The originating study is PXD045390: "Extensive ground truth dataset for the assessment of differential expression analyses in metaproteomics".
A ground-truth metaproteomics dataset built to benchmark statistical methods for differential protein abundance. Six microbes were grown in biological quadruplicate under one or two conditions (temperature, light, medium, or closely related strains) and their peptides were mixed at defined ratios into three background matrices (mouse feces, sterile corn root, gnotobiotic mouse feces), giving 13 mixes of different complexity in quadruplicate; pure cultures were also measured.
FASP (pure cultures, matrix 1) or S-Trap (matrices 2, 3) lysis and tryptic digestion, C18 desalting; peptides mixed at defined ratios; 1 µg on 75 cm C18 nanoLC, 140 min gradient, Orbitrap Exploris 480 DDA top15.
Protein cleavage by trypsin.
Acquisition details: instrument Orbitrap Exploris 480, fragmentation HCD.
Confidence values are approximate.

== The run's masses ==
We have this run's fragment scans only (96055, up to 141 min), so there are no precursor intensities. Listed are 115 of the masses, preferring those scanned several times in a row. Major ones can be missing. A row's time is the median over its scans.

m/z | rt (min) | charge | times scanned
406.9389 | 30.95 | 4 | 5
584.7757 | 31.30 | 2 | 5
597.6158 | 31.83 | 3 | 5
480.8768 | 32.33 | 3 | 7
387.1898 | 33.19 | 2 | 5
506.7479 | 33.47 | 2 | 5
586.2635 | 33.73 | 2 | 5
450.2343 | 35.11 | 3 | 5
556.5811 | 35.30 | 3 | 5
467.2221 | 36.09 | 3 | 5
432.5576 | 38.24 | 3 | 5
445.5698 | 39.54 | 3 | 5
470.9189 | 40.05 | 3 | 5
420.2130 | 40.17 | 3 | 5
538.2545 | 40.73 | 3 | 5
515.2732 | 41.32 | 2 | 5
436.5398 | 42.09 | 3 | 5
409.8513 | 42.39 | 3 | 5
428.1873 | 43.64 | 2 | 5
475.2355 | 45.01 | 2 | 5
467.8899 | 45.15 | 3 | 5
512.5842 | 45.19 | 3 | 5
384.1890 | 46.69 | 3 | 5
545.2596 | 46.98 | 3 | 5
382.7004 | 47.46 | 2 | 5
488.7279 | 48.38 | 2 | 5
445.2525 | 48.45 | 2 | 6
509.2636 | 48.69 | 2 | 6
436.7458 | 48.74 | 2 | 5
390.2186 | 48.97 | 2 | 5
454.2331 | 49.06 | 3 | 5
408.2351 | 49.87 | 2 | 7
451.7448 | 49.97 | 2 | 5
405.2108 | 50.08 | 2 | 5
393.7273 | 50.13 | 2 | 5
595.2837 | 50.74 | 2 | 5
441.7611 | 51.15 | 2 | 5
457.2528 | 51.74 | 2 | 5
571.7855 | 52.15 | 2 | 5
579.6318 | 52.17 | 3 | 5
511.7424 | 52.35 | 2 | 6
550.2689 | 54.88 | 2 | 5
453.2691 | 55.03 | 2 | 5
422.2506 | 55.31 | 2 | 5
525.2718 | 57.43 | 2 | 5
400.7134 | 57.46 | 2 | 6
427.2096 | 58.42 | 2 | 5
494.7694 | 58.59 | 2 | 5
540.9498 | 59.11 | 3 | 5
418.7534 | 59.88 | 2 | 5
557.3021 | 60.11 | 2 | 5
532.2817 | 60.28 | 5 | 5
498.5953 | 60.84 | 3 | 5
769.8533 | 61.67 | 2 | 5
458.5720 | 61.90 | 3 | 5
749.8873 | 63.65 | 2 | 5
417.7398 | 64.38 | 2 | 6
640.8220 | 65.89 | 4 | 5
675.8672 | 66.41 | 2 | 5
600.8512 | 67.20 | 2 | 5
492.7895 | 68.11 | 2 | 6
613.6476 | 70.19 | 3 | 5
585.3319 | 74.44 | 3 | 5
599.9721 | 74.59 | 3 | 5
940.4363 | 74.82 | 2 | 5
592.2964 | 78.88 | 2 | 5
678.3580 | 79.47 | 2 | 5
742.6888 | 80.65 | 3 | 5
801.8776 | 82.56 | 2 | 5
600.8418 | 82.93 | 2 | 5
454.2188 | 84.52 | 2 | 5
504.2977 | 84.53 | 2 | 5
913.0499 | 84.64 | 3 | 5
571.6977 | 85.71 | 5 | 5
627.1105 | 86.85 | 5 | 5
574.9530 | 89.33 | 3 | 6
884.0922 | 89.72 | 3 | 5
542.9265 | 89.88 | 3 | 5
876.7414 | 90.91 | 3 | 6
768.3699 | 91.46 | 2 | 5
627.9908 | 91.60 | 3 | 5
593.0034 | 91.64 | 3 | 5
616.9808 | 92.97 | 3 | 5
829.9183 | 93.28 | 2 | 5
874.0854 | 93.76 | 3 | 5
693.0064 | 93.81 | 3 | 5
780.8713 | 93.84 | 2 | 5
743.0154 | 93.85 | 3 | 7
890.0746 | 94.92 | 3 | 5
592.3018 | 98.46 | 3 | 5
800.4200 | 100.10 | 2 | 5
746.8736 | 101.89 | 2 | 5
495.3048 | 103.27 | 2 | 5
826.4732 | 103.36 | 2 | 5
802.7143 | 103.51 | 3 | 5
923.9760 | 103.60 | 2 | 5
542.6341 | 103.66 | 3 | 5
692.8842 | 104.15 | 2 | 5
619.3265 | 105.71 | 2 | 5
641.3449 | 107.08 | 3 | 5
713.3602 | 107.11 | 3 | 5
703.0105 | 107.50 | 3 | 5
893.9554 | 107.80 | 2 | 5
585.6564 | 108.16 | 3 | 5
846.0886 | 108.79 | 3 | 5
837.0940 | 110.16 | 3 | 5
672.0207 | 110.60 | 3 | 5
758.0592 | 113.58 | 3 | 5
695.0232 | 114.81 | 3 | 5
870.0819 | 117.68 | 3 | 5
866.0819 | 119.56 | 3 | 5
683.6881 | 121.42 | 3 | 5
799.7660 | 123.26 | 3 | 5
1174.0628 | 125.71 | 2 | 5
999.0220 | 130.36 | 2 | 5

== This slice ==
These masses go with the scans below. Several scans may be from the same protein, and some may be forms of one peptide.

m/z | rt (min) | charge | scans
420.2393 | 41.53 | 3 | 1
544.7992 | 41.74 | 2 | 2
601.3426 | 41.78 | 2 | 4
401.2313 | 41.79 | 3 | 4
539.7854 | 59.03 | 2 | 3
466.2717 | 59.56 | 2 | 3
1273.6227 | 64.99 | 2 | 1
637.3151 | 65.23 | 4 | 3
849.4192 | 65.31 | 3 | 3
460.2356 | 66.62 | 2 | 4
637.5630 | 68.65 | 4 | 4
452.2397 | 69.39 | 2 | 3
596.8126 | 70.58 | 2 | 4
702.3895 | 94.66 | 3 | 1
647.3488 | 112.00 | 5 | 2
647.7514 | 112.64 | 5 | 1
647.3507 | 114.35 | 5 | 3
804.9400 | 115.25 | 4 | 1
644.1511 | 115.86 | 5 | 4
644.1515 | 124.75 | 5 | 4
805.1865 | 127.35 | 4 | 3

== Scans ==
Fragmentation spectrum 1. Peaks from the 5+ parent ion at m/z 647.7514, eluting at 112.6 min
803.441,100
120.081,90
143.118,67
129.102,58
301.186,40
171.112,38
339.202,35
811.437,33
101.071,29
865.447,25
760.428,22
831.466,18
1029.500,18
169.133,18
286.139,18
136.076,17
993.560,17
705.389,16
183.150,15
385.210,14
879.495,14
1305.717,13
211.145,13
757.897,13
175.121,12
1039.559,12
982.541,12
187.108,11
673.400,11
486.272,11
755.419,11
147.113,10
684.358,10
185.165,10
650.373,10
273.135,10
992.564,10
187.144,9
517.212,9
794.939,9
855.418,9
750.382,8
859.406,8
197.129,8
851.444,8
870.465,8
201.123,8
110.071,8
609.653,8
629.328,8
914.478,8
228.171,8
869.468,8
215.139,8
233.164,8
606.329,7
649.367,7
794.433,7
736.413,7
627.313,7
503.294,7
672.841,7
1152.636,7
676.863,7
Peaks accounted for: 147.113 (y1 +K), 301.186 (y3 +PG), 1152.636 (y10), 676.863 (y12 2+ +SI), 705.389 (y13 2+ +G), 803.441 (y15 2+ +PV), 171.112 (b2 +AV), 286.139 (b3 +D), 385.210 (b4 +V), 1029.500 (b10), 684.358 (b13 2+ +PLQ), 757.897 (b14 2+ +F), 129.102 (y1-H2O), 187.108 (y2-NH3), 794.433 (y15-H2O 2+), 794.939 (y15-NH3 2+), 649.367 (b7-H2O), 865.447 (b9-NH3), 143.118 (a2), 169.133 (PV-CO internal), 183.150 (PL-CO internal), 197.129 (PV internal), 201.123 (SI internal), 211.145 (PL internal), 228.171 (VK internal), 339.202 (PLQ internal), 486.272 (PLQF internal), 101.071 (imm(Q)), 110.071 (imm(H)), 120.081 (imm(F)), 650.373 (b7-H2O iso1)
Possible peptides: {"AVDVKPGNTM(ox)PLQFIPVGSIIHNVEMKPGK with an M+2 precursor": "probable, 90%"}
Source protein: Large ribosomal subunit protein uL2 (rplB, Q1MID8, Rhizobium johnstonii)

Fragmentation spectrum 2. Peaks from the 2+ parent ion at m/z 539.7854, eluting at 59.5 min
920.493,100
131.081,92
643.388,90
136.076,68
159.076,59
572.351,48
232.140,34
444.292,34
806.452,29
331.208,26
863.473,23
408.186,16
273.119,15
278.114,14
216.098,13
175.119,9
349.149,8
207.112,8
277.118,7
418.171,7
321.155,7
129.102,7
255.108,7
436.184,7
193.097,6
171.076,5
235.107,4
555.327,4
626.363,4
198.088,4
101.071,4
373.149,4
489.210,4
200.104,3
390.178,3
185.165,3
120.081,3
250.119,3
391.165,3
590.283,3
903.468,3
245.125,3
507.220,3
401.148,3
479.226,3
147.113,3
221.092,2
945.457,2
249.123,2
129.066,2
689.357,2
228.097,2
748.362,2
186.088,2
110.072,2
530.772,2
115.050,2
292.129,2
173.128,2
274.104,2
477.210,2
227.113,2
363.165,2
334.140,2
Peaks accounted for: 175.119 (y1 +R), 232.140 (y2 +G), 331.208 (y3 +V), 444.292 (y4 +L), 572.351 (y5 +Q), 643.388 (y6 +A), 806.452 (y7 +Y), 863.473 (y8 +G), 920.493 (y9 +G), 159.076 (b2 +SA), 216.098 (b3 +G), 273.119 (b4 +G), 436.184 (b5 +Y), 507.220 (b6 +A), 748.362 (b8 +QL), 555.327 (y5-NH3), 626.363 (y6-NH3), 903.468 (y9-NH3), 198.088 (b3-H2O), 255.108 (b4-H2O), 418.171 (b5-H2O), 489.210 (b6-H2O), 131.081 (a2), 245.125 (a4), 408.186 (a5), 479.226 (a6), 115.050 (GG internal), 129.066 (AG internal), 186.088 (AGG internal), 193.097 (GY-CO internal), 200.104 (AQ internal), 207.112 (YA-CO internal), 221.092 (GY internal), 235.107 (YA internal), 278.114 (GGY internal), 292.129 (GYA internal), 349.149 (AGGY internal), 363.165 (YAQ internal), 101.071 (imm(Q)), 136.076 (imm(Y))
Possible peptides: {"SAGGYAQLVGR": "secure, 99%"}
Source protein: Large ribosomal subunit protein uL2 (rplB, Q1MID8, Rhizobium johnstonii)

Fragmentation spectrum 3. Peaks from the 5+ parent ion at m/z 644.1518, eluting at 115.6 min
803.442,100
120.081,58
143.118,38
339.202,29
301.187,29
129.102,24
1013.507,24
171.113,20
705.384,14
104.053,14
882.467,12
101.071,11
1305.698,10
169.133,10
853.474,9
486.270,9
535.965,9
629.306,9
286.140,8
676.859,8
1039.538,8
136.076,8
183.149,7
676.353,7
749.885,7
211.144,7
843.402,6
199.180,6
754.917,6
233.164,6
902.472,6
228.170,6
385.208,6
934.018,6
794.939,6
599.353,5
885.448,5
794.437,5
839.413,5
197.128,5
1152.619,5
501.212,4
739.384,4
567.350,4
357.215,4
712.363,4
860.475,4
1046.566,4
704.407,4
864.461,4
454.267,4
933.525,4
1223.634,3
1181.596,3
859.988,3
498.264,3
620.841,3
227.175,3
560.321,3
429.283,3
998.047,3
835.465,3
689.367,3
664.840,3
Peaks accounted for: 301.187 (y3 +PGK), 429.283 (y4 +K), 560.321 (y5 +M), 689.367 (y6 +E), 902.472 (y8 +NV), 1039.538 (y9 +H), 1152.619 (y10 +I), 705.384 (y13 2+ +GSI), 754.917 (y14 2+ +V), 803.442 (y15 2+ +P), 535.965 (y15 3+), 859.988 (y16 2+ +I), 933.525 (y17 2+ +F), 171.113 (b2 +AV), 286.140 (b3 +D), 385.208 (b4 +V), 882.467 (b9), 1013.507 (b10 +M), 1223.634 (b12 +PL), 676.353 (b13 2+ +Q), 749.885 (b14 2+ +F), 129.102 (y1-H2O), 885.448 (y8-NH3), 794.437 (y15-H2O 2+), 794.939 (y15-NH3 2+), 864.461 (b9-H2O), 143.118 (a2), 357.215 (a4), 169.133 (PV-CO internal), 183.149 (PL-CO internal), 197.128 (PV internal), 199.180 (II-CO internal), 211.144 (PL internal), 227.175 (II internal), 228.170 (VK internal), 339.202 (PLQ internal), 454.267 (PVGSI internal), 486.270 (PLQF internal), 501.212 (PGNTM internal), 567.350 (PVGSII internal), 599.353 (PLQFI internal), 101.071 (imm(Q)), 104.053 (imm(M)), 120.081 (imm(F)), 676.859 (b13 2+ iso1), 934.018 (y17 2+ iso1)
Possible peptides: {"AVDVKPGNTMPLQFIPVGSIIHNVEMKPGK": "secure, 99%"}
Source protein: Large ribosomal subunit protein uL2 (rplB, Q1MID8, Rhizobium johnstonii)

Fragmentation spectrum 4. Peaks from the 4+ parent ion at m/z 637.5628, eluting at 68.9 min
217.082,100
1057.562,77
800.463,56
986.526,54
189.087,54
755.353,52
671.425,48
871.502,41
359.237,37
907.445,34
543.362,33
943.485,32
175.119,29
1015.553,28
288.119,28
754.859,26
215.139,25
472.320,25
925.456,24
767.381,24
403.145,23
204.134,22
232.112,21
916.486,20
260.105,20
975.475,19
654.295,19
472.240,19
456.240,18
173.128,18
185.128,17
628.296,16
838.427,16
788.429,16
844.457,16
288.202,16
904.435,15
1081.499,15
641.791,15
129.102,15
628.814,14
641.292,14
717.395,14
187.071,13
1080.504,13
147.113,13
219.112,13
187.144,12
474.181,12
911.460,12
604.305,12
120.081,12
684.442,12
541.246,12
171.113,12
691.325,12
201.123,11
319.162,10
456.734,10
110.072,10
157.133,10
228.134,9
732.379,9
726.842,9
Peaks accounted for: 147.113 (y1 +K), 204.134 (y2 +G), 319.162 (y3 +D), 1081.499 (y10), 541.246 (y10 2+), 641.791 (y12 2+ +SN), 691.325 (y13 2+ +V), 726.842 (y14 2+ +A), 755.353 (y15 2+ +G), 654.295 (b6), 767.381 (b7 +L), 838.427 (b8 +A), 925.456 (b9 +S), 129.102 (y1-H2O), 907.445 (b9-H2O), 110.072 (imm(H))
Possible peptides: {"LVHGSC(cam)LASIGAVSNPDHANIN(deam)DGK": "uncertain, 50%", "LVHGSC(cam)LASIGAVSNPDHAN(deam)INDGK": "uncertain, 40%"}
Positional isomers that this scan does not fully resolve.
Source protein: Large ribosomal subunit protein uL2 (rplB, Q1MID8, Rhizobium johnstonii)

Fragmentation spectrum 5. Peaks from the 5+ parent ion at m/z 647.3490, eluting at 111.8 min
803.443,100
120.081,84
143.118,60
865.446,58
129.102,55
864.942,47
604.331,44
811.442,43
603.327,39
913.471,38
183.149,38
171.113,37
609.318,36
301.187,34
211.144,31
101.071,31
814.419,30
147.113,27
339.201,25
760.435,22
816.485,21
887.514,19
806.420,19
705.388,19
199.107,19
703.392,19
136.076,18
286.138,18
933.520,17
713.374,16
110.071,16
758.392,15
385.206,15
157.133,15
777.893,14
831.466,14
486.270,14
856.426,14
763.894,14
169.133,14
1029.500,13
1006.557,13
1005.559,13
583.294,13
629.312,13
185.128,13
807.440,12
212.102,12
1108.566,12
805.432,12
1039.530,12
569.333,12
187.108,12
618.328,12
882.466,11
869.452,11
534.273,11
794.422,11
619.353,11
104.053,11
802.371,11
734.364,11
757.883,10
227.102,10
Compared with scan 3, this peptide measures about 15.99 Da heavier. The peaks in common include that scan's b3, b4, b9, y3, y9, y13 2+, y15 2+ and y17 2+. Shifted by that mass, divided by the ion's charge: scan 3's b10 to 1029.500, b14 2+ to 757.883.
Peaks accounted for: 147.113 (y1 +K), 301.187 (y3 +PG), 1039.530 (y9), 705.388 (y13 2+), 803.443 (y15 2+ +PV), 933.520 (y17 2+ +FI), 171.113 (b2 +AV), 286.138 (b3 +D), 385.206 (b4 +V), 882.466 (b9), 1029.500 (b10 +M(ox)), 757.883 (b14 2+), 814.419 (b15 2+ +I), 129.102 (y1-H2O), 187.108 (y2-NH3), 794.422 (y15-H2O 2+), 865.446 (b9-NH3), 805.432 (b15-H2O 2+), 143.118 (a2), 183.149 (PL-CO internal), 211.144 (PL internal), 339.201 (PLQ internal), 486.270 (PLQF internal), 101.071 (imm(Q)), 104.053 (imm(M)), 110.071 (imm(H)), 120.081 (imm(F))
Possible peptides: {"AVDVKPGNTM(ox)PLQFIPVGSIIHNVEMKPGK": "favoured, 70%", "AVDVKPGNTMPLQYIPVGSIIHNVEMKPGK": "outside chance, 20%"}
The evidence is split between these peptides.
Source protein: Large ribosomal subunit protein uL2 (rplB, Q1MID8, Rhizobium johnstonii), if the peptide is right

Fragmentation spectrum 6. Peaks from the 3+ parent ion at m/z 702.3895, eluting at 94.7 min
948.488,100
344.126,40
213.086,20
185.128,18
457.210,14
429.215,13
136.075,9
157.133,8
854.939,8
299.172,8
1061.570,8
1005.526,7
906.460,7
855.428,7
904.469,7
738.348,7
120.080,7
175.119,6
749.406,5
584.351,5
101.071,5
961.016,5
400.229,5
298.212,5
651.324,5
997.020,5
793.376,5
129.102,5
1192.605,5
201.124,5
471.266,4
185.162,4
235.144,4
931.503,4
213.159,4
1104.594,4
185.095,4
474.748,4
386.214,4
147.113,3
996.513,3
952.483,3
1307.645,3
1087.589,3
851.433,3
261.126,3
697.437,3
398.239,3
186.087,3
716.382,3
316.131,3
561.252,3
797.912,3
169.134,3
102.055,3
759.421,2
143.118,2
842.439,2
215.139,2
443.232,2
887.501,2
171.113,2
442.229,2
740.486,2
Peaks accounted for: 175.119 (y1 +R), 400.229 (y3 +PQ), 471.266 (y4 +A), 584.351 (y5 +L), 697.437 (y6 +I), 716.382 (y13 2+), 797.912 (y14 2+ +Y), 854.939 (y15 2+ +N), 904.469 (y16 2+ +V), 961.016 (y17 2+ +L), 185.128 (b2 +IA), 298.212 (b3 +L), 842.439 (b8-H2O), 157.133 (a2), 398.239 (ALVN internal), 101.071 (imm(Q)), 102.055 (imm(E)), 136.075 (imm(Y))
Possible peptides: {"IALVNYADGEKAYILAPQR": "secure, 99%"}
Source protein: Large ribosomal subunit protein uL2 (rplB, Q1MID8, Rhizobium johnstonii)

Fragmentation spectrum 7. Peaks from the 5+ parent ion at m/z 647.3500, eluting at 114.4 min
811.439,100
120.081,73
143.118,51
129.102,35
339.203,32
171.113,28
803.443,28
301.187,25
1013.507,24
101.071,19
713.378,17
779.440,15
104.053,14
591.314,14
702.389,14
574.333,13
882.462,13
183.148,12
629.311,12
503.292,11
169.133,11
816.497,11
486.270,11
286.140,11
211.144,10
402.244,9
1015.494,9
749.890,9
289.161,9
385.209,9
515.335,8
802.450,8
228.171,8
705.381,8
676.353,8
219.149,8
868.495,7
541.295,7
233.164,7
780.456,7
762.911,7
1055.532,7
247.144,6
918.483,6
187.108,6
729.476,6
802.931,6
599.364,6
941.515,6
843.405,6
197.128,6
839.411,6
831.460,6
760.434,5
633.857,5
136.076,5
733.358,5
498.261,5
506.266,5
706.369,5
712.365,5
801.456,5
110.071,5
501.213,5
Relative to scan 3, this peptide measures about 15.99 Da heavier. The peaks in common include that scan's b2, b3, b4, b9, b10, b13 2+, b14 2+ and y3. Shifted by that mass, divided by the ion's charge: that scan's y9 to 1055.532, y13 2+ to 713.378, y14 2+ to 762.911, y15 2+ to 811.439, y15 3+ to 541.295.
Peaks accounted for: 301.187 (y3 +PGK), 1055.532 (y9), 713.378 (y13 2+), 762.911 (y14 2+ +V), 811.439 (y15 2+ +P), 541.295 (y15 3+), 941.515 (y17 2+ +FI), 171.113 (b2 +AV), 286.140 (b3 +D), 385.209 (b4 +V), 882.462 (b9), 1013.507 (b10 +M), 676.353 (b13 2+ +PLQ), 749.890 (b14 2+ +F), 129.102 (y1-H2O), 187.108 (y2-NH3), 779.440 (y15-CH4SO 2+), 802.931 (y15-NH3 2+), 143.118 (a2), 169.133 (PV-CO internal), 183.148 (PL-CO internal), 197.128 (PV internal), 211.144 (PL internal), 228.171 (VK internal), 339.203 (PLQ internal), 486.270 (PLQF internal), 501.213 (PGNTM internal), 101.071 (imm(Q)), 104.053 (imm(M)), 110.071 (imm(H)), 120.081 (imm(F))
Possible peptides: {"AVDVKPGNTMPLQFIPVGSIIHNVEM(ox)KPGK": "probable, 90%"}
Source protein: Large ribosomal subunit protein uL2 (rplB, Q1MID8, Rhizobium johnstonii)

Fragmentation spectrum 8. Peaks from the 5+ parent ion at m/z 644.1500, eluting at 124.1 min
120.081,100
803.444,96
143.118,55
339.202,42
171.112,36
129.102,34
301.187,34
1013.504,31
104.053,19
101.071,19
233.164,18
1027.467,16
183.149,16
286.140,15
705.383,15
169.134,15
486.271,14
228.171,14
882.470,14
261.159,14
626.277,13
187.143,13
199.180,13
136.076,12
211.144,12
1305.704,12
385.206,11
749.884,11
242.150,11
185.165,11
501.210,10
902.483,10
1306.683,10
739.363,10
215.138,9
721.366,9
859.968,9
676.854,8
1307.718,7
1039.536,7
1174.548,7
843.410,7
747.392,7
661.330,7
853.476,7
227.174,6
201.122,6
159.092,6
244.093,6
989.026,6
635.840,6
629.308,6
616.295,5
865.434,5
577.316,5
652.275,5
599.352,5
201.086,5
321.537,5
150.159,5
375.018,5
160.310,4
Same precursor as scan 3, but 8 min later. The peaks in common include scan 3's b9, b10, b14 2+, y3, y8, y9, y13 2+ and y15 2+.
Peaks accounted for: 301.187 (y3 +PGK), 902.483 (y8), 1039.536 (y9 +H), 705.383 (y13 2+), 803.444 (y15 2+ +PV), 171.112 (b2 +AV), 286.140 (b3 +D), 385.206 (b4 +V), 882.470 (b9), 1013.504 (b10 +M), 749.884 (b14 2+), 129.102 (y1-H2O), 989.026 (y18-NH3 2+), 865.434 (b9-NH3), 143.118 (a2), 183.149 (PL-CO internal), 199.180 (II-CO internal), 201.122 (SI internal), 211.144 (PL internal), 227.174 (II internal), 228.171 (VK internal), 233.164 (FI-CO internal), 242.150 (LQ internal), 261.159 (FI internal), 339.202 (PLQ internal), 486.271 (PLQF internal), 501.210 (PGNTM internal), 599.352 (PLQFI internal), 101.071 (imm(Q)), 104.053 (imm(M)), 120.081 (imm(F))
Possible peptides: {"AVDVKPGNTMPLQFIPVGSIIHNVEMKPGK": "probable, 90%"}
Source protein: Large ribosomal subunit protein uL2 (rplB, Q1MID8, Rhizobium johnstonii)

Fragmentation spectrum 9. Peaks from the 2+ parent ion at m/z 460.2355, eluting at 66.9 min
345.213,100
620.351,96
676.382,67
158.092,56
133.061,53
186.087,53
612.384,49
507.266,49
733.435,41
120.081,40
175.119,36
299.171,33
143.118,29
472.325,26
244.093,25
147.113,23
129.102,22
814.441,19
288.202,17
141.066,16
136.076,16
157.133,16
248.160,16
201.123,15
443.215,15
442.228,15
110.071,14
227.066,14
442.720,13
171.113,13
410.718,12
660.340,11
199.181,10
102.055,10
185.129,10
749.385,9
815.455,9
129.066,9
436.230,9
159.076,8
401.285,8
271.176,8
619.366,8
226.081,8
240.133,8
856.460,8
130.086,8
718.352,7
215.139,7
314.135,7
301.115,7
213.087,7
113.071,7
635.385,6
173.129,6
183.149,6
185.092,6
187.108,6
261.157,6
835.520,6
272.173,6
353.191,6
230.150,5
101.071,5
Peaks accounted for: 175.119 (y1 +R), 288.202 (y2 +L), 401.285 (y3 +I), 472.325 (y4 +A), 619.366 (y5 +M(ox)), 676.382 (y6 +G), 244.093 (b2 +DQ), 301.115 (b3 +G), 158.092 (y1-NH3), 271.176 (y2-NH3), 612.384 (y6-CH4SO), 226.081 (b2-H2O), 227.066 (b2-NH3), 101.071 (imm(Q))
Possible peptides: {"DQGM(ox)AILR": "secure, 99%"}
Source protein: Large ribosomal subunit protein uL2 (rplB, Q1MID8, Rhizobium johnstonii)

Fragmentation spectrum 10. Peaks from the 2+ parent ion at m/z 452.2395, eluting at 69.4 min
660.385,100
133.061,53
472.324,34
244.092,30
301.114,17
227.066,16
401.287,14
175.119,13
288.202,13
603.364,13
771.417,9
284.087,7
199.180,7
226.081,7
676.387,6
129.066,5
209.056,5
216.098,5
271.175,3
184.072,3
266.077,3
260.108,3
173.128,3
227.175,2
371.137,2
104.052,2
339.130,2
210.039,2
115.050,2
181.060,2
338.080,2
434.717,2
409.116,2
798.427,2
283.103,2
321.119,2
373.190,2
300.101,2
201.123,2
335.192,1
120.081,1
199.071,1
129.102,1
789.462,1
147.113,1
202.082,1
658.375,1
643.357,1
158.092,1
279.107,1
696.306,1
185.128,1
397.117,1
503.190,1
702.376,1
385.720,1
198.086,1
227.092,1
Compared with scan 9, the neutral mass is about 15.99 Da lighter. Shared peaks include scan 9's b2, b3, y1, y2, y3 and y4. Moved by the same mass: that scan's y5 to 603.364, y6 to 660.385.
Peaks accounted for: 175.119 (y1 +R), 288.202 (y2 +L), 401.287 (y3 +I), 472.324 (y4 +A), 603.364 (y5 +M), 660.385 (y6 +G), 244.092 (b2 +DQ), 301.114 (b3 +G), 503.190 (b5 +MA), 158.092 (y1-NH3), 271.175 (y2-NH3), 643.357 (y6-NH3), 771.417 (y7-NH3), 226.081 (b2-H2O), 227.066 (b2-NH3), 283.103 (b3-H2O), 284.087 (b3-NH3), 216.098 (a2), 185.128 (AI internal), 199.180 (IL-CO internal), 227.175 (IL internal), 260.108 (GMA internal), 373.190 (GMAI internal), 104.052 (imm(M))
Possible peptides: {"DQGMAILR": "secure, 99%"}
Source protein: Large ribosomal subunit protein uL2 (rplB, Q1MID8, Rhizobium johnstonii)

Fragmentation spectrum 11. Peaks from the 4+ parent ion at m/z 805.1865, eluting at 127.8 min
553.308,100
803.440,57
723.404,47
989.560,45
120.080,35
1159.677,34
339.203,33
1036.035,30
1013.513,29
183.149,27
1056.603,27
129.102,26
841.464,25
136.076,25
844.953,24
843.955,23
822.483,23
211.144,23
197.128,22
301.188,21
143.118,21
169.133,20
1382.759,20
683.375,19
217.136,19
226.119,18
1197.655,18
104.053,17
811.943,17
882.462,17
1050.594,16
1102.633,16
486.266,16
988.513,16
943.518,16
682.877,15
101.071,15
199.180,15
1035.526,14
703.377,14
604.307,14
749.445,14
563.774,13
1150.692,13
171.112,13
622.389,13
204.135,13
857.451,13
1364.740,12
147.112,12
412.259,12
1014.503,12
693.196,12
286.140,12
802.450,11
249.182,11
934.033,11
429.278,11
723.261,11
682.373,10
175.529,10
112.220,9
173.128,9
Peaks accounted for: 147.112 (y1 +K), 204.135 (y2 +G), 301.188 (y3 +P), 429.278 (y4 +K), 803.440 (y15 2+), 1102.633 (y20 2+), 171.112 (b2 +AV), 286.140 (b3 +D), 882.462 (b9), 1013.513 (b10 +M), 129.102 (y1-H2O), 412.259 (y4-NH3), 143.118 (a2), 339.203 (PLQ internal), 101.071 (imm(Q)), 104.053 (imm(M)), 120.080 (imm(F))
Possible peptides: {"AVDVKPGNTMPLQFIPVGSIIHNVEMKPGK with an M+1 precursor": "probable, 85%", "another sequence or form": "outside chance, 15%"}
Source protein: Large ribosomal subunit protein uL2 (rplB, Q1MID8, Rhizobium johnstonii)

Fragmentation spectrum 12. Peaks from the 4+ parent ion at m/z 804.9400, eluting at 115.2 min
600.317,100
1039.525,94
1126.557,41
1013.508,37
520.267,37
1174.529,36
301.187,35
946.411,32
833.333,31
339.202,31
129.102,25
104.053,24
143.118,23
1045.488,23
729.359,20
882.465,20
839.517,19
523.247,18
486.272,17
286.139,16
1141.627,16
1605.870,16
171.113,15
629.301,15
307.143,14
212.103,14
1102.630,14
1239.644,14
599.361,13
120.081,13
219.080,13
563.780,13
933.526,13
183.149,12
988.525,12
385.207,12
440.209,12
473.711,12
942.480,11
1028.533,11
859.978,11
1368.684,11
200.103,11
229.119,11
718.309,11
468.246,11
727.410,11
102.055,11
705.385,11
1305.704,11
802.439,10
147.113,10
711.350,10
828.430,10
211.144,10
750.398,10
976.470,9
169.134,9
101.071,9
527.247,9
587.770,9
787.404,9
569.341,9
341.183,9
Same neutral mass as scan 3, at another charge and at about the same time. Shared peaks include scan 3's b4, b9, b10, y3, y9, y13 2+, y16 2+ and y17 2+.
Peaks accounted for: 147.113 (y1 +K), 301.187 (y3 +PG), 1039.525 (y9), 520.267 (y9 2+), 705.385 (y13 2+), 1605.870 (y15 +PV), 859.978 (y16 2+ +I), 933.526 (y17 2+ +F), 1102.630 (y20 2+ +PLQ), 171.113 (b2 +AV), 286.139 (b3 +D), 385.207 (b4 +V), 882.465 (b9), 1013.508 (b10 +M), 129.102 (y1-H2O), 988.525 (y18-H2O 2+), 143.118 (a2), 339.202 (PLQ internal), 341.183 (PVGS internal), 486.272 (PLQF internal), 101.071 (imm(Q)), 102.055 (imm(E)), 104.053 (imm(M)), 120.081 (imm(F))
Possible peptides: {"AVDVKPGNTMPLQFIPVGSIIHNVEMKPGK": "probable, 90%"}
Source protein: Large ribosomal subunit protein uL2 (rplB, Q1MID8, Rhizobium johnstonii)
Looks chimeric with: M(ox)AEEAGLDLVEISPNVEPPVC(cam)K [z=3] - 219.080 (b2), 307.143 (y2), 600.317 (y5), 718.309 (b7), 729.359 (y6), 828.430 (y7), 833.333 (b8), 946.411 (b9), 1045.488 (b10), 1126.557 (y10), 1174.529 (b11), 1239.644 (y11), 1368.684 (y12)

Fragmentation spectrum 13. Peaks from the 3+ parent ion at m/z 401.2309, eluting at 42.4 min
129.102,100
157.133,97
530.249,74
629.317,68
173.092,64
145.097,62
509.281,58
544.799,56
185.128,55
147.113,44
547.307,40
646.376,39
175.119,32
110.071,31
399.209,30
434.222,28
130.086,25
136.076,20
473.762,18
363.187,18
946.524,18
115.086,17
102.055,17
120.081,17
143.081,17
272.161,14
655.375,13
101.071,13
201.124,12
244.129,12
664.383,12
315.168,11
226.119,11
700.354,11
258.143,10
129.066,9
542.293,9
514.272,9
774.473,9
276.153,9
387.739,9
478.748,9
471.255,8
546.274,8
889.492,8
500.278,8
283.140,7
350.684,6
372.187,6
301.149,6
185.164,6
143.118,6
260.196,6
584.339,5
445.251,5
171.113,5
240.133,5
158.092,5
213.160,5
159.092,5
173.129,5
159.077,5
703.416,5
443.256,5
Peaks accounted for: 147.113 (y1 +K), 276.153 (y2 +E), 363.187 (y3 +S), 434.222 (y4 +A), 547.307 (y5 +I), 646.376 (y6 +V), 774.473 (y7 +K), 387.739 (y7 2+), 889.492 (y8 +D), 445.251 (y8 2+), 946.524 (y9 +G), 473.762 (y9 2+), 509.281 (y10 2+ +A), 544.799 (y11 2+ +A), 185.128 (b2 +LA), 655.375 (b7), 129.102 (y1-H2O), 130.086 (y1-NH3), 258.143 (y2-H2O), 173.092 (y3-H2O 2+), 500.278 (y10-H2O 2+), 157.133 (a2), 101.071 (AG-CO internal), 115.086 (AA-CO internal), 129.066 (AG internal), 143.081 (AA internal), 159.077 (AS internal), 185.164 (VI-CO internal), 213.160 (VI internal), 244.129 (DK internal), 272.161 (IAS internal), 301.149 (GDK internal), 372.187 (AGDK internal), 102.055 (imm(E))
Possible peptides: {"LAAGDKVIASEK": "secure, 99%"}
Source protein: Large ribosomal subunit protein uL2 (rplB, Q1MID8, Rhizobium johnstonii)

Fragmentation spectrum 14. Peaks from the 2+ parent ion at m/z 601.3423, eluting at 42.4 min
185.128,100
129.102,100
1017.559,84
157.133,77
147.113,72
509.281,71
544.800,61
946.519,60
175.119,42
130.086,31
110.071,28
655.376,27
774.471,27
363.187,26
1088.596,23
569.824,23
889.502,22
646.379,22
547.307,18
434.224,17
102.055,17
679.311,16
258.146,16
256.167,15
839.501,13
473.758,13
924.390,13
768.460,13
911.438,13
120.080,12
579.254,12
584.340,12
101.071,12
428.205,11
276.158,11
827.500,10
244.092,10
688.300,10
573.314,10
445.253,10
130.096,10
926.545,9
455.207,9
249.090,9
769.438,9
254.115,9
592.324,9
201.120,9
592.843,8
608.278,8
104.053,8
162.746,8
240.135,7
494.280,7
Same neutral mass as scan 13, at another charge and at about the same time. Recurring here: scan 13's y6, y7, y8, y8 2+, y9, y9 2+, y10 2+ and y11 2+.
Peaks accounted for: 147.113 (y1 +K), 276.158 (y2 +E), 363.187 (y3 +S), 434.224 (y4 +A), 547.307 (y5 +I), 646.379 (y6 +V), 774.471 (y7 +K), 889.502 (y8 +D), 445.253 (y8 2+), 946.519 (y9 +G), 473.758 (y9 2+), 1017.559 (y10 +A), 509.281 (y10 2+), 1088.596 (y11 +A), 544.800 (y11 2+), 185.128 (b2 +LA), 256.167 (b3 +A), 655.376 (b7), 768.460 (b8 +I), 839.501 (b9 +A), 129.102 (y1-H2O), 130.086 (y1-NH3), 258.146 (y2-H2O), 157.133 (a2), 244.092 (AGD internal), 102.055 (imm(E))
Possible peptides: {"LAAGDKVIASEK": "secure, 99%"}
Source protein: Large ribosomal subunit protein uL2 (rplB, Q1MID8, Rhizobium johnstonii)

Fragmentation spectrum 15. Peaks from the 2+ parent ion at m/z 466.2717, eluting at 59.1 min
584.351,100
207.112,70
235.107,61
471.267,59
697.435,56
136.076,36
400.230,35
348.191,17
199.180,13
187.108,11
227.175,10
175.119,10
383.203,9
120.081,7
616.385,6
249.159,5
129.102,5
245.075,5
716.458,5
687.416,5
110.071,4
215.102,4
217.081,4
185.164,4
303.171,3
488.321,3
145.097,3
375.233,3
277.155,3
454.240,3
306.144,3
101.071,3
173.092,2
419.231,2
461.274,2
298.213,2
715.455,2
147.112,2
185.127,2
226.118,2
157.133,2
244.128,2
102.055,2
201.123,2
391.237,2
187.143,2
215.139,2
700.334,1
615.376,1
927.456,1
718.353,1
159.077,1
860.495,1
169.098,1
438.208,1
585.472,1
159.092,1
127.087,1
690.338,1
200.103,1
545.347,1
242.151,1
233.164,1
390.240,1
Compared with scan 6, this peptide measures about 1173.62 Da lighter. The peaks in common include that scan's y1, y3, y4, y5 and y6.
Peaks accounted for: 175.119 (y1 +R), 400.230 (y3 +PQ), 471.267 (y4 +A), 584.351 (y5 +L), 697.435 (y6 +I), 860.495 (y7 +Y), 235.107 (b2 +AY), 348.191 (b3 +I), 461.274 (b4 +L), 383.203 (y3-NH3), 454.240 (y4-NH3), 207.112 (a2), 157.133 (LA-CO internal), 169.098 (AP internal), 185.127 (LA internal), 199.180 (IL-CO internal), 226.118 (PQ internal), 227.175 (IL internal), 249.159 (YI-CO internal), 277.155 (YI internal), 298.213 (ILA internal), 390.240 (YIL internal), 101.071 (imm(Q)), 136.076 (imm(Y))
Possible peptides: {"AYILAPQR": "secure, 99%"}
Source protein: Large ribosomal subunit protein uL2 (rplB, Q1MID8, Rhizobium johnstonii)

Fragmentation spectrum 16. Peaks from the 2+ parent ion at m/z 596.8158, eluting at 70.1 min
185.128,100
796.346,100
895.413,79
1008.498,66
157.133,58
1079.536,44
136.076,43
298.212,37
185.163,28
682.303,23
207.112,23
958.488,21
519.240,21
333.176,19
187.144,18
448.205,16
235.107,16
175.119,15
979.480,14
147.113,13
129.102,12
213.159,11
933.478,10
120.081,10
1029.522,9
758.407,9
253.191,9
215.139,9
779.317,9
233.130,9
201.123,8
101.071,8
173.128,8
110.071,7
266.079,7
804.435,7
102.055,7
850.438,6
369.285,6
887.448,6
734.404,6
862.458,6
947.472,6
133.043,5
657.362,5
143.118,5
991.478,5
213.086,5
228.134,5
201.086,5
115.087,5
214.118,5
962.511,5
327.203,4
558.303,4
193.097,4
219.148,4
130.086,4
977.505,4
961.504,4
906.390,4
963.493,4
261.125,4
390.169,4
Peaks accounted for: 147.113 (y1 +K), 333.176 (y3 +GE), 448.205 (y4 +D), 519.240 (y5 +A), 682.303 (y6 +Y), 796.346 (y7 +N), 895.413 (y8 +V), 1008.498 (y9 +L), 1079.536 (y10 +A), 185.128 (b2 +IA), 298.212 (b3 +L), 129.102 (y1-H2O), 130.086 (y1-NH3), 779.317 (y7-NH3), 991.478 (y9-NH3), 657.362 (b6-NH3), 157.133 (a2), 185.163 (LV-CO internal), 207.112 (YA-CO internal), 213.159 (LV internal), 214.118 (VN internal), 235.107 (YA internal), 327.203 (LVN internal), 102.055 (imm(E)), 136.076 (imm(Y))
Possible peptides: {"IALVNYADGEK": "secure, 99%"}
Source protein: Large ribosomal subunit protein uL2 (rplB, Q1MID8, Rhizobium johnstonii)

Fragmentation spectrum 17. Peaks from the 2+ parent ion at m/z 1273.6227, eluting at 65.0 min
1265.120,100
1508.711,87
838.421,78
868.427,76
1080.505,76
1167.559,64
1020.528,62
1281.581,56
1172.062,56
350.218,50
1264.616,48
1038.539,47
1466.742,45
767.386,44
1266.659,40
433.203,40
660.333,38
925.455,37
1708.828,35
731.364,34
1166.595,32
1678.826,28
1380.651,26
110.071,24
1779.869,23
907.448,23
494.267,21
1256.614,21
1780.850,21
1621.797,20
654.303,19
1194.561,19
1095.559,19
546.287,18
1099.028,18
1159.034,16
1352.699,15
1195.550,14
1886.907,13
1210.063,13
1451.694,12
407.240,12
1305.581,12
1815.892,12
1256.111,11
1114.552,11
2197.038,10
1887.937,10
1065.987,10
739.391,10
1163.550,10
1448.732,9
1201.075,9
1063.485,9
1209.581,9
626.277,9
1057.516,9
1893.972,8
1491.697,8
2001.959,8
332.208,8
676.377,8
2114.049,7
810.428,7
Peaks accounted for: 433.203 (y4), 546.287 (y5 +I), 660.333 (y6 +N), 731.364 (y7 +A), 868.427 (y8 +H), 1080.505 (y10 +PD), 1194.561 (y11 +N), 1281.581 (y12 +S), 1380.651 (y13 +V), 1451.694 (y14 +A), 1508.711 (y15 +G), 1621.797 (y16 +I), 1708.828 (y17 +S), 1779.869 (y18 +A), 2197.038 (y22), 1099.028 (y22 2+), 1167.559 (y23 2+ +H), 350.218 (b3 +LVH), 407.240 (b4 +G), 494.267 (b5 +S), 654.303 (b6 +C(cam)), 767.386 (b7 +L), 838.421 (b8 +A), 925.455 (b9 +S), 1038.539 (b10 +I), 1095.559 (b11 +G), 1166.595 (b12 +A), 1352.699 (b14 +VS), 1466.742 (b15 +N), 1678.826 (b17 +PD), 1815.892 (b18 +H), 1886.907 (b19 +A), 2114.049 (b21 +NI), 1057.516 (b21 2+), 1114.552 (b22 2+ +N), 1172.062 (b23 2+ +D), 1063.485 (y10-NH3), 1491.697 (y15-NH3), 1159.034 (y23-NH3 2+), 332.208 (b3-H2O), 907.448 (b9-H2O), 1020.528 (b10-H2O), 1448.732 (b15-H2O), 1163.550 (b23-NH3 2+), 739.391 (a7), 810.428 (a8), 1264.616 (parent-H2O 2+), 1265.120 (parent-NH3 2+), 110.071 (imm(H))
Possible peptides: {"LVHGSC(cam)LASIGAVSNPDHANINDGK": "secure, 99%"}
Source protein: Large ribosomal subunit protein uL2 (rplB, Q1MID8, Rhizobium johnstonii)

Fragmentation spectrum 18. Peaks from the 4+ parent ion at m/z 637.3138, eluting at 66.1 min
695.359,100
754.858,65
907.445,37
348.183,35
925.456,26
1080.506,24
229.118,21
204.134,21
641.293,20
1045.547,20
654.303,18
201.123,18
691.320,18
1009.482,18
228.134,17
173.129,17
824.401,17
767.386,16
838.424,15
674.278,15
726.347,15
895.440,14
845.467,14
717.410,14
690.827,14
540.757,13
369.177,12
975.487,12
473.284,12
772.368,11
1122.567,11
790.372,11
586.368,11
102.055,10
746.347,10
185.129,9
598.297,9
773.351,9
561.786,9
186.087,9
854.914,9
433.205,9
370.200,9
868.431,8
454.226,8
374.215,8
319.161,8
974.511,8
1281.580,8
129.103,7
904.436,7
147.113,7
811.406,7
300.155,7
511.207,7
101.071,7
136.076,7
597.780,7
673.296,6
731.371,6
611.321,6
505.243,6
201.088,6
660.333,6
Same neutral mass as scan 17, in a different charge state. Shared peaks include scan 17's b8, b9, y4, y6, y7, y8, y10 and y12.
Peaks accounted for: 147.113 (y1 +K), 204.134 (y2 +G), 319.161 (y3 +D), 433.205 (y4 +N), 660.333 (y6 +NI), 731.371 (y7 +A), 868.431 (y8 +H), 1080.506 (y10 +PD), 540.757 (y10 2+), 597.780 (y11 2+ +N), 1281.580 (y12 +S), 641.293 (y12 2+), 690.827 (y13 2+ +V), 726.347 (y14 2+ +A), 754.858 (y15 2+ +G), 811.406 (y16 2+ +I), 854.914 (y17 2+ +S), 654.303 (b6), 767.386 (b7 +L), 838.424 (b8 +A), 925.456 (b9 +S), 129.103 (y1-H2O), 746.347 (y15-NH3 2+), 907.445 (b9-H2O), 454.226 (b9-H2O 2+), 173.129 (SI-CO internal), 185.129 (LA internal), 186.087 (AN internal), 201.123 (SI internal), 228.134 (NI internal)
Possible peptides: {"LVHGSC(cam)LASIGAVSNPDHANINDGK": "secure, 99%"}
Source protein: Large ribosomal subunit protein uL2 (rplB, Q1MID8, Rhizobium johnstonii)
Looks chimeric with: VEAEQMIVQAR [z=2] - 229.118 (b2), 300.155 (b3), 374.215 (y3), 473.284 (y4), 586.368 (y5), 717.410 (y6), 845.467 (y7), 974.511 (y8), 1045.547 (y9)

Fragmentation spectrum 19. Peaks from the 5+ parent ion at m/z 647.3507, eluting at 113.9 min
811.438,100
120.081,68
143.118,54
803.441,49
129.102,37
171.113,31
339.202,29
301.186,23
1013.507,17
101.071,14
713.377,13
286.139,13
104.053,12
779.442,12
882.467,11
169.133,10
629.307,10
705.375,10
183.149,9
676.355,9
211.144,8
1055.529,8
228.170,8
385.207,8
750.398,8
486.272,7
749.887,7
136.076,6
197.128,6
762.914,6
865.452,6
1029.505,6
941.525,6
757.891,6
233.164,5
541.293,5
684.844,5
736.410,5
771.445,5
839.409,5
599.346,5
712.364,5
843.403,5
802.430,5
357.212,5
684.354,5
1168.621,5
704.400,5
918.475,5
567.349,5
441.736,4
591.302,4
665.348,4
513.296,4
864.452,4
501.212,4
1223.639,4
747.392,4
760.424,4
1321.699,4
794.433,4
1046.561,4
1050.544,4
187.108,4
Same precursor as scan 7 and at about the same time. The peaks in common include that scan's b13 2+, b14 2+, y3, y9, y13 2+, y14 2+, y15 2+ and y15 3+.
Peaks accounted for: 301.186 (y3 +PGK), 918.475 (y8), 1055.529 (y9 +H), 1168.621 (y10 +I), 713.377 (y13 2+ +GSI), 762.914 (y14 2+ +V), 811.438 (y15 2+ +P), 541.293 (y15 3+), 171.113 (b2 +AV), 286.139 (b3 +D), 385.207 (b4 +V), 513.296 (b5 +K), 882.467 (b9), 441.736 (b9 2+), 1013.507 (b10 +M), 1223.639 (b12 +PL), 676.355 (b13 2+ +Q), 749.887 (b14 2+ +F), 129.102 (y1-H2O), 187.108 (y2-NH3), 779.442 (y15-CH4SO 2+), 802.430 (y15-H2O 2+), 864.452 (b9-H2O), 143.118 (a2), 357.212 (a4), 169.133 (PV-CO internal), 183.149 (PL-CO internal), 197.128 (PV internal), 211.144 (PL internal), 228.170 (VK internal), 339.202 (PLQ internal), 486.272 (PLQF internal), 501.212 (PGNTM internal), 567.349 (PVGSII internal), 101.071 (imm(Q)), 104.053 (imm(M)), 120.081 (imm(F))
Possible peptides: {"AVDVKPGNTMPLQFIPVGSIIHNVEM(ox)KPGK": "secure, 99%"}
Source protein: Large ribosomal subunit protein uL2 (rplB, Q1MID8, Rhizobium johnstonii)

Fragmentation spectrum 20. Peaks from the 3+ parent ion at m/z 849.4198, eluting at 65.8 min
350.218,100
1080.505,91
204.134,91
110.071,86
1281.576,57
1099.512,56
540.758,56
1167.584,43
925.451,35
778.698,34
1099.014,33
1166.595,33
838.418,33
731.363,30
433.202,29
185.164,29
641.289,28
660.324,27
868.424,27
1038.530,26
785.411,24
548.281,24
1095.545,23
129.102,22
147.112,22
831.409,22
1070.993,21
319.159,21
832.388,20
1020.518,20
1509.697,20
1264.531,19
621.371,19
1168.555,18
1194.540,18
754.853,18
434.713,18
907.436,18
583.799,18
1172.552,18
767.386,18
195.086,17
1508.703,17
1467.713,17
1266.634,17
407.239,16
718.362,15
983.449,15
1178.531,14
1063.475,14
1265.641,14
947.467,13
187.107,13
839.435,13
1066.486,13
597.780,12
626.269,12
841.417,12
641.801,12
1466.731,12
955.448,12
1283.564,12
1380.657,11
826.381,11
The same neutral mass as scan 17, in a different charge state. Shared peaks include scan 17's y7, y8, y10, y11, y12, y13, y15 and y22 2+.
Peaks accounted for: 147.112 (y1 +K), 204.134 (y2 +G), 319.159 (y3 +D), 433.202 (y4 +N), 660.324 (y6 +NI), 731.363 (y7 +A), 868.424 (y8 +H), 434.713 (y8 2+), 983.449 (y9 +D), 1080.505 (y10 +P), 540.758 (y10 2+), 1194.540 (y11 +N), 597.780 (y11 2+), 1281.576 (y12 +S), 641.289 (y12 2+), 1380.657 (y13 +V), 1508.703 (y15 +GA), 754.853 (y15 2+), 1099.014 (y22 2+), 778.698 (y23 3+ +H), 350.218 (b3 +LVH), 407.239 (b4 +G), 767.386 (b7 +SC(cam)L), 838.418 (b8 +A), 925.451 (b9 +S), 1038.530 (b10 +I), 1095.545 (b11 +G), 548.281 (b11 2+), 1166.595 (b12 +A), 583.799 (b12 2+), 1466.731 (b15 +VSN), 129.102 (y1-H2O), 187.107 (y2-NH3), 1063.475 (y10-NH3), 1264.531 (y12-NH3), 907.436 (b9-H2O), 1020.518 (b10-H2O), 831.409 (b17-NH3 2+), 185.164 (a2), 195.086 (HG internal), 110.071 (imm(H)), 1099.512 (y22 2+ iso1), 1509.697 (y15 iso1)
Possible peptides: {"LVHGSC(cam)LASIGAVSNPDHANINDGK": "secure, 99%"}
Source protein: Large ribosomal subunit protein uL2 (rplB, Q1MID8, Rhizobium johnstonii)

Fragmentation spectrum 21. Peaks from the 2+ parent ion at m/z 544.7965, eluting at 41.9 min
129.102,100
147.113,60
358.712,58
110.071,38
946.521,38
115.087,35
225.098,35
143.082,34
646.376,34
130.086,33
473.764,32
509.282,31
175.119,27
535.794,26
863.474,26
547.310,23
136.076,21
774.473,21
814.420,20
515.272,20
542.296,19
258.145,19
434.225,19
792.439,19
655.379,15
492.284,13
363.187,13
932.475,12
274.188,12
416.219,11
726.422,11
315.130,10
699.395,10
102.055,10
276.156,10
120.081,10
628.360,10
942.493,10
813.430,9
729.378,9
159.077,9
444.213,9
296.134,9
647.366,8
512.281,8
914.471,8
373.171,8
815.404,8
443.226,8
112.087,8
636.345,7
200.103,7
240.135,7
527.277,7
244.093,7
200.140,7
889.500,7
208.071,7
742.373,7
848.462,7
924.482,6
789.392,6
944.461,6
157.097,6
Against scan 14, this peptide measures about 113.09 Da lighter. Recurring here: that scan's y4, y5, y6, y7, y8, y9, y9 2+ and y10 2+. Shifted by that mass: that scan's b7 to 542.296 (b6 here), b8 to 655.379 (b7 here), b9 to 726.422 (b8 here).
Peaks accounted for: 147.113 (y1 +K), 276.156 (y2 +E), 363.187 (y3 +S), 434.225 (y4 +A), 547.310 (y5 +I), 646.376 (y6 +V), 774.473 (y7 +K), 889.500 (y8 +D), 946.521 (y9 +G), 473.764 (y9 2+), 509.282 (y10 2+ +A), 143.082 (b2 +AA), 200.103 (b3 +G), 315.130 (b4 +D), 443.226 (b5 +K), 542.296 (b6 +V), 655.379 (b7 +I), 726.422 (b8 +A), 942.493 (b10 +SE), 129.102 (y1-H2O), 130.086 (y1-NH3), 258.145 (y2-H2O), 416.219 (y4-H2O), 924.482 (b10-H2O), 115.087 (a2), 535.794 (parent-H2O 2+), 159.077 (AS internal), 244.093 (AGD internal), 102.055 (imm(E))
Possible peptides: {"AAGDKVIASEK": "probable, 90%"}
Source protein: Large ribosomal subunit protein uL2 (rplB, Q1MID8, Rhizobium johnstonii)

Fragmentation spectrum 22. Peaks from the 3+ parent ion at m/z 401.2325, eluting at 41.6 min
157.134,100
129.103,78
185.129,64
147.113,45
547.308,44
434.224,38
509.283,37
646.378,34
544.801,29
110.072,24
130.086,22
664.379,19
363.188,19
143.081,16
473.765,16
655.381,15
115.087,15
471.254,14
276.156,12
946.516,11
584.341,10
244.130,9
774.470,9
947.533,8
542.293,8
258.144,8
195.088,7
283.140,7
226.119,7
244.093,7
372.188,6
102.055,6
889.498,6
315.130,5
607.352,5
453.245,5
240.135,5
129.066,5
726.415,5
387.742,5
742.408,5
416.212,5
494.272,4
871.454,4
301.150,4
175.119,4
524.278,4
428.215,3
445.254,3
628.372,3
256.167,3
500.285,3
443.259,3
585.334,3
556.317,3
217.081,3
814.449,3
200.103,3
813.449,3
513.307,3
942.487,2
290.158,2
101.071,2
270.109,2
Same precursor as scan 13. The peaks in common include that scan's y7, y7 2+, y8, y8 2+, y9, y9 2+, y10 2+ and y11 2+.
Peaks accounted for: 147.113 (y1 +K), 276.156 (y2 +E), 363.188 (y3 +S), 434.224 (y4 +A), 547.308 (y5 +I), 646.378 (y6 +V), 774.470 (y7 +K), 387.742 (y7 2+), 889.498 (y8 +D), 445.254 (y8 2+), 946.516 (y9 +G), 473.765 (y9 2+), 509.283 (y10 2+ +A), 544.801 (y11 2+ +A), 185.129 (b2 +LA), 256.167 (b3 +A), 428.215 (b5 +GD), 556.317 (b6 +K), 655.381 (b7 +V), 129.103 (y1-H2O), 130.086 (y1-NH3), 258.144 (y2-H2O), 416.212 (y4-H2O), 628.372 (y6-H2O), 500.285 (y10-H2O 2+), 157.134 (a2), 101.071 (AG-CO internal), 115.087 (AA-CO internal), 129.066 (AG internal), 143.081 (AA internal), 200.103 (AAG internal), 217.081 (SE internal), 244.093 (AGD internal), 244.130 (DK internal), 301.150 (GDK internal), 315.130 (AAGD internal), 372.188 (AGDK internal), 102.055 (imm(E))
Possible peptides: {"LAAGDKVIASEK": "secure, 99%"}
Source protein: Large ribosomal subunit protein uL2 (rplB, Q1MID8, Rhizobium johnstonii)

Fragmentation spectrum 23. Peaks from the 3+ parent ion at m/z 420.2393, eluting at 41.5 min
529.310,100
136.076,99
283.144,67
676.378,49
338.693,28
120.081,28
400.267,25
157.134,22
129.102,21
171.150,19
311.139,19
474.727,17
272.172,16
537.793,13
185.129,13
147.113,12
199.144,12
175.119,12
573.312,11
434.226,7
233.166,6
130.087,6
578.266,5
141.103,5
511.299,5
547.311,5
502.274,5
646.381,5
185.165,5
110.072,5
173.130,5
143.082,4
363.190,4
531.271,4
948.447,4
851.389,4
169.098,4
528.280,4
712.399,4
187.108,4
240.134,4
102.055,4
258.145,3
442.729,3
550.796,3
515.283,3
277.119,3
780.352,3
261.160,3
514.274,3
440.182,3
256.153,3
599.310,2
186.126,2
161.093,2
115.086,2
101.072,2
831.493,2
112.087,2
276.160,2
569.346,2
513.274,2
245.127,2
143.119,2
Compared with scan 22, the neutral mass is about 57.02 Da heavier. Shared peaks include that scan's b2, y1, y2, y3, y4, y5 and y6. Moved by the same mass, divided by the ion's charge: that scan's b7 to 712.399, y7 to 831.493, y9 2+ to 502.274, y10 2+ to 537.793, y11 2+ to 573.312.
Peaks accounted for: 147.113 (y1 +K), 276.160 (y2 +E), 363.190 (y3 +S), 434.226 (y4 +A), 547.311 (y5 +I), 646.381 (y6 +V), 831.493 (y7 +K(cam)), 502.274 (y9 2+ +GD), 537.793 (y10 2+ +A), 573.312 (y11 2+ +A), 185.129 (b2 +LA), 712.399 (b7), 129.102 (y1-H2O), 130.087 (y1-NH3), 258.145 (y2-H2O), 157.134 (a2), 102.055 (imm(E))
Possible peptides: {"LAAGDK(cam)VIASEK": "favoured, 75%", "another sequence or form": "outside chance, 25%"}
Source protein: Large ribosomal subunit protein uL2 (rplB, Q1MID8, Rhizobium johnstonii), if the peptide is right

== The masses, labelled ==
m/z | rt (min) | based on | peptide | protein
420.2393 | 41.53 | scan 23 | LAAGDK(cam)VIASEK (uncertain) | rplB, if the peptide is right
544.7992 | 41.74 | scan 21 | AAGDKVIASEK | rplB
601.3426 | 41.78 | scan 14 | LAAGDKVIASEK | rplB
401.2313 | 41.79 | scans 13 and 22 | LAAGDKVIASEK | rplB
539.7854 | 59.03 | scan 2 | SAGGYAQLVGR | rplB
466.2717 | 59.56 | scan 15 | AYILAPQR | rplB
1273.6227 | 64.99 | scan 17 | LVHGSC(cam)LASIGAVSNPDHANINDGK | rplB
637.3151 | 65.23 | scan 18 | LVHGSC(cam)LASIGAVSNPDHANINDGK | rplB
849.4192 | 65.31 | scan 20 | LVHGSC(cam)LASIGAVSNPDHANINDGK | rplB
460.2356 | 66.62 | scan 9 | DQGM(ox)AILR | rplB
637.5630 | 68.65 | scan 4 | LVHGSC(cam)LASIGAVSNPDHANIN(deam)DGK (site uncertain) | rplB
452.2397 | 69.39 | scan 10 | DQGMAILR | rplB
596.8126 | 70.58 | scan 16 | IALVNYADGEK | rplB
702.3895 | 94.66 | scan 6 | IALVNYADGEKAYILAPQR | rplB
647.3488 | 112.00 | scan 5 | AVDVKPGNTM(ox)PLQFIPVGSIIHNVEMKPGK (uncertain) | rplB, if the peptide is right
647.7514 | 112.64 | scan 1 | AVDVKPGNTM(ox)PLQFIPVGSIIHNVEMKPGK with an M+2 precursor | rplB
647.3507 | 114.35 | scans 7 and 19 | AVDVKPGNTMPLQFIPVGSIIHNVEM(ox)KPGK | rplB
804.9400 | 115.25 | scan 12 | AVDVKPGNTMPLQFIPVGSIIHNVEMKPGK | rplB
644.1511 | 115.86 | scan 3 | AVDVKPGNTMPLQFIPVGSIIHNVEMKPGK | rplB
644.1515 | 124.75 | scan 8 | AVDVKPGNTMPLQFIPVGSIIHNVEMKPGK | rplB
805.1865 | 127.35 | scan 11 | AVDVKPGNTMPLQFIPVGSIIHNVEMKPGK with an M+1 precursor | rplB

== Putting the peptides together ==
- Scans 1, 2, 3, 4, 6, 7, 8, 9, 10, 11, 12, 13, 14, 15, 16, 17, 18, 19, 20, 21 and 22: 9 peptides of Large ribosomal subunit protein uL2 (rplB, Q1MID8, Rhizobium johnstonii). These scans cover residues 91-151, 158-176 and 184-208 of its 278 residues. Scans 5 and 23 may belong here too.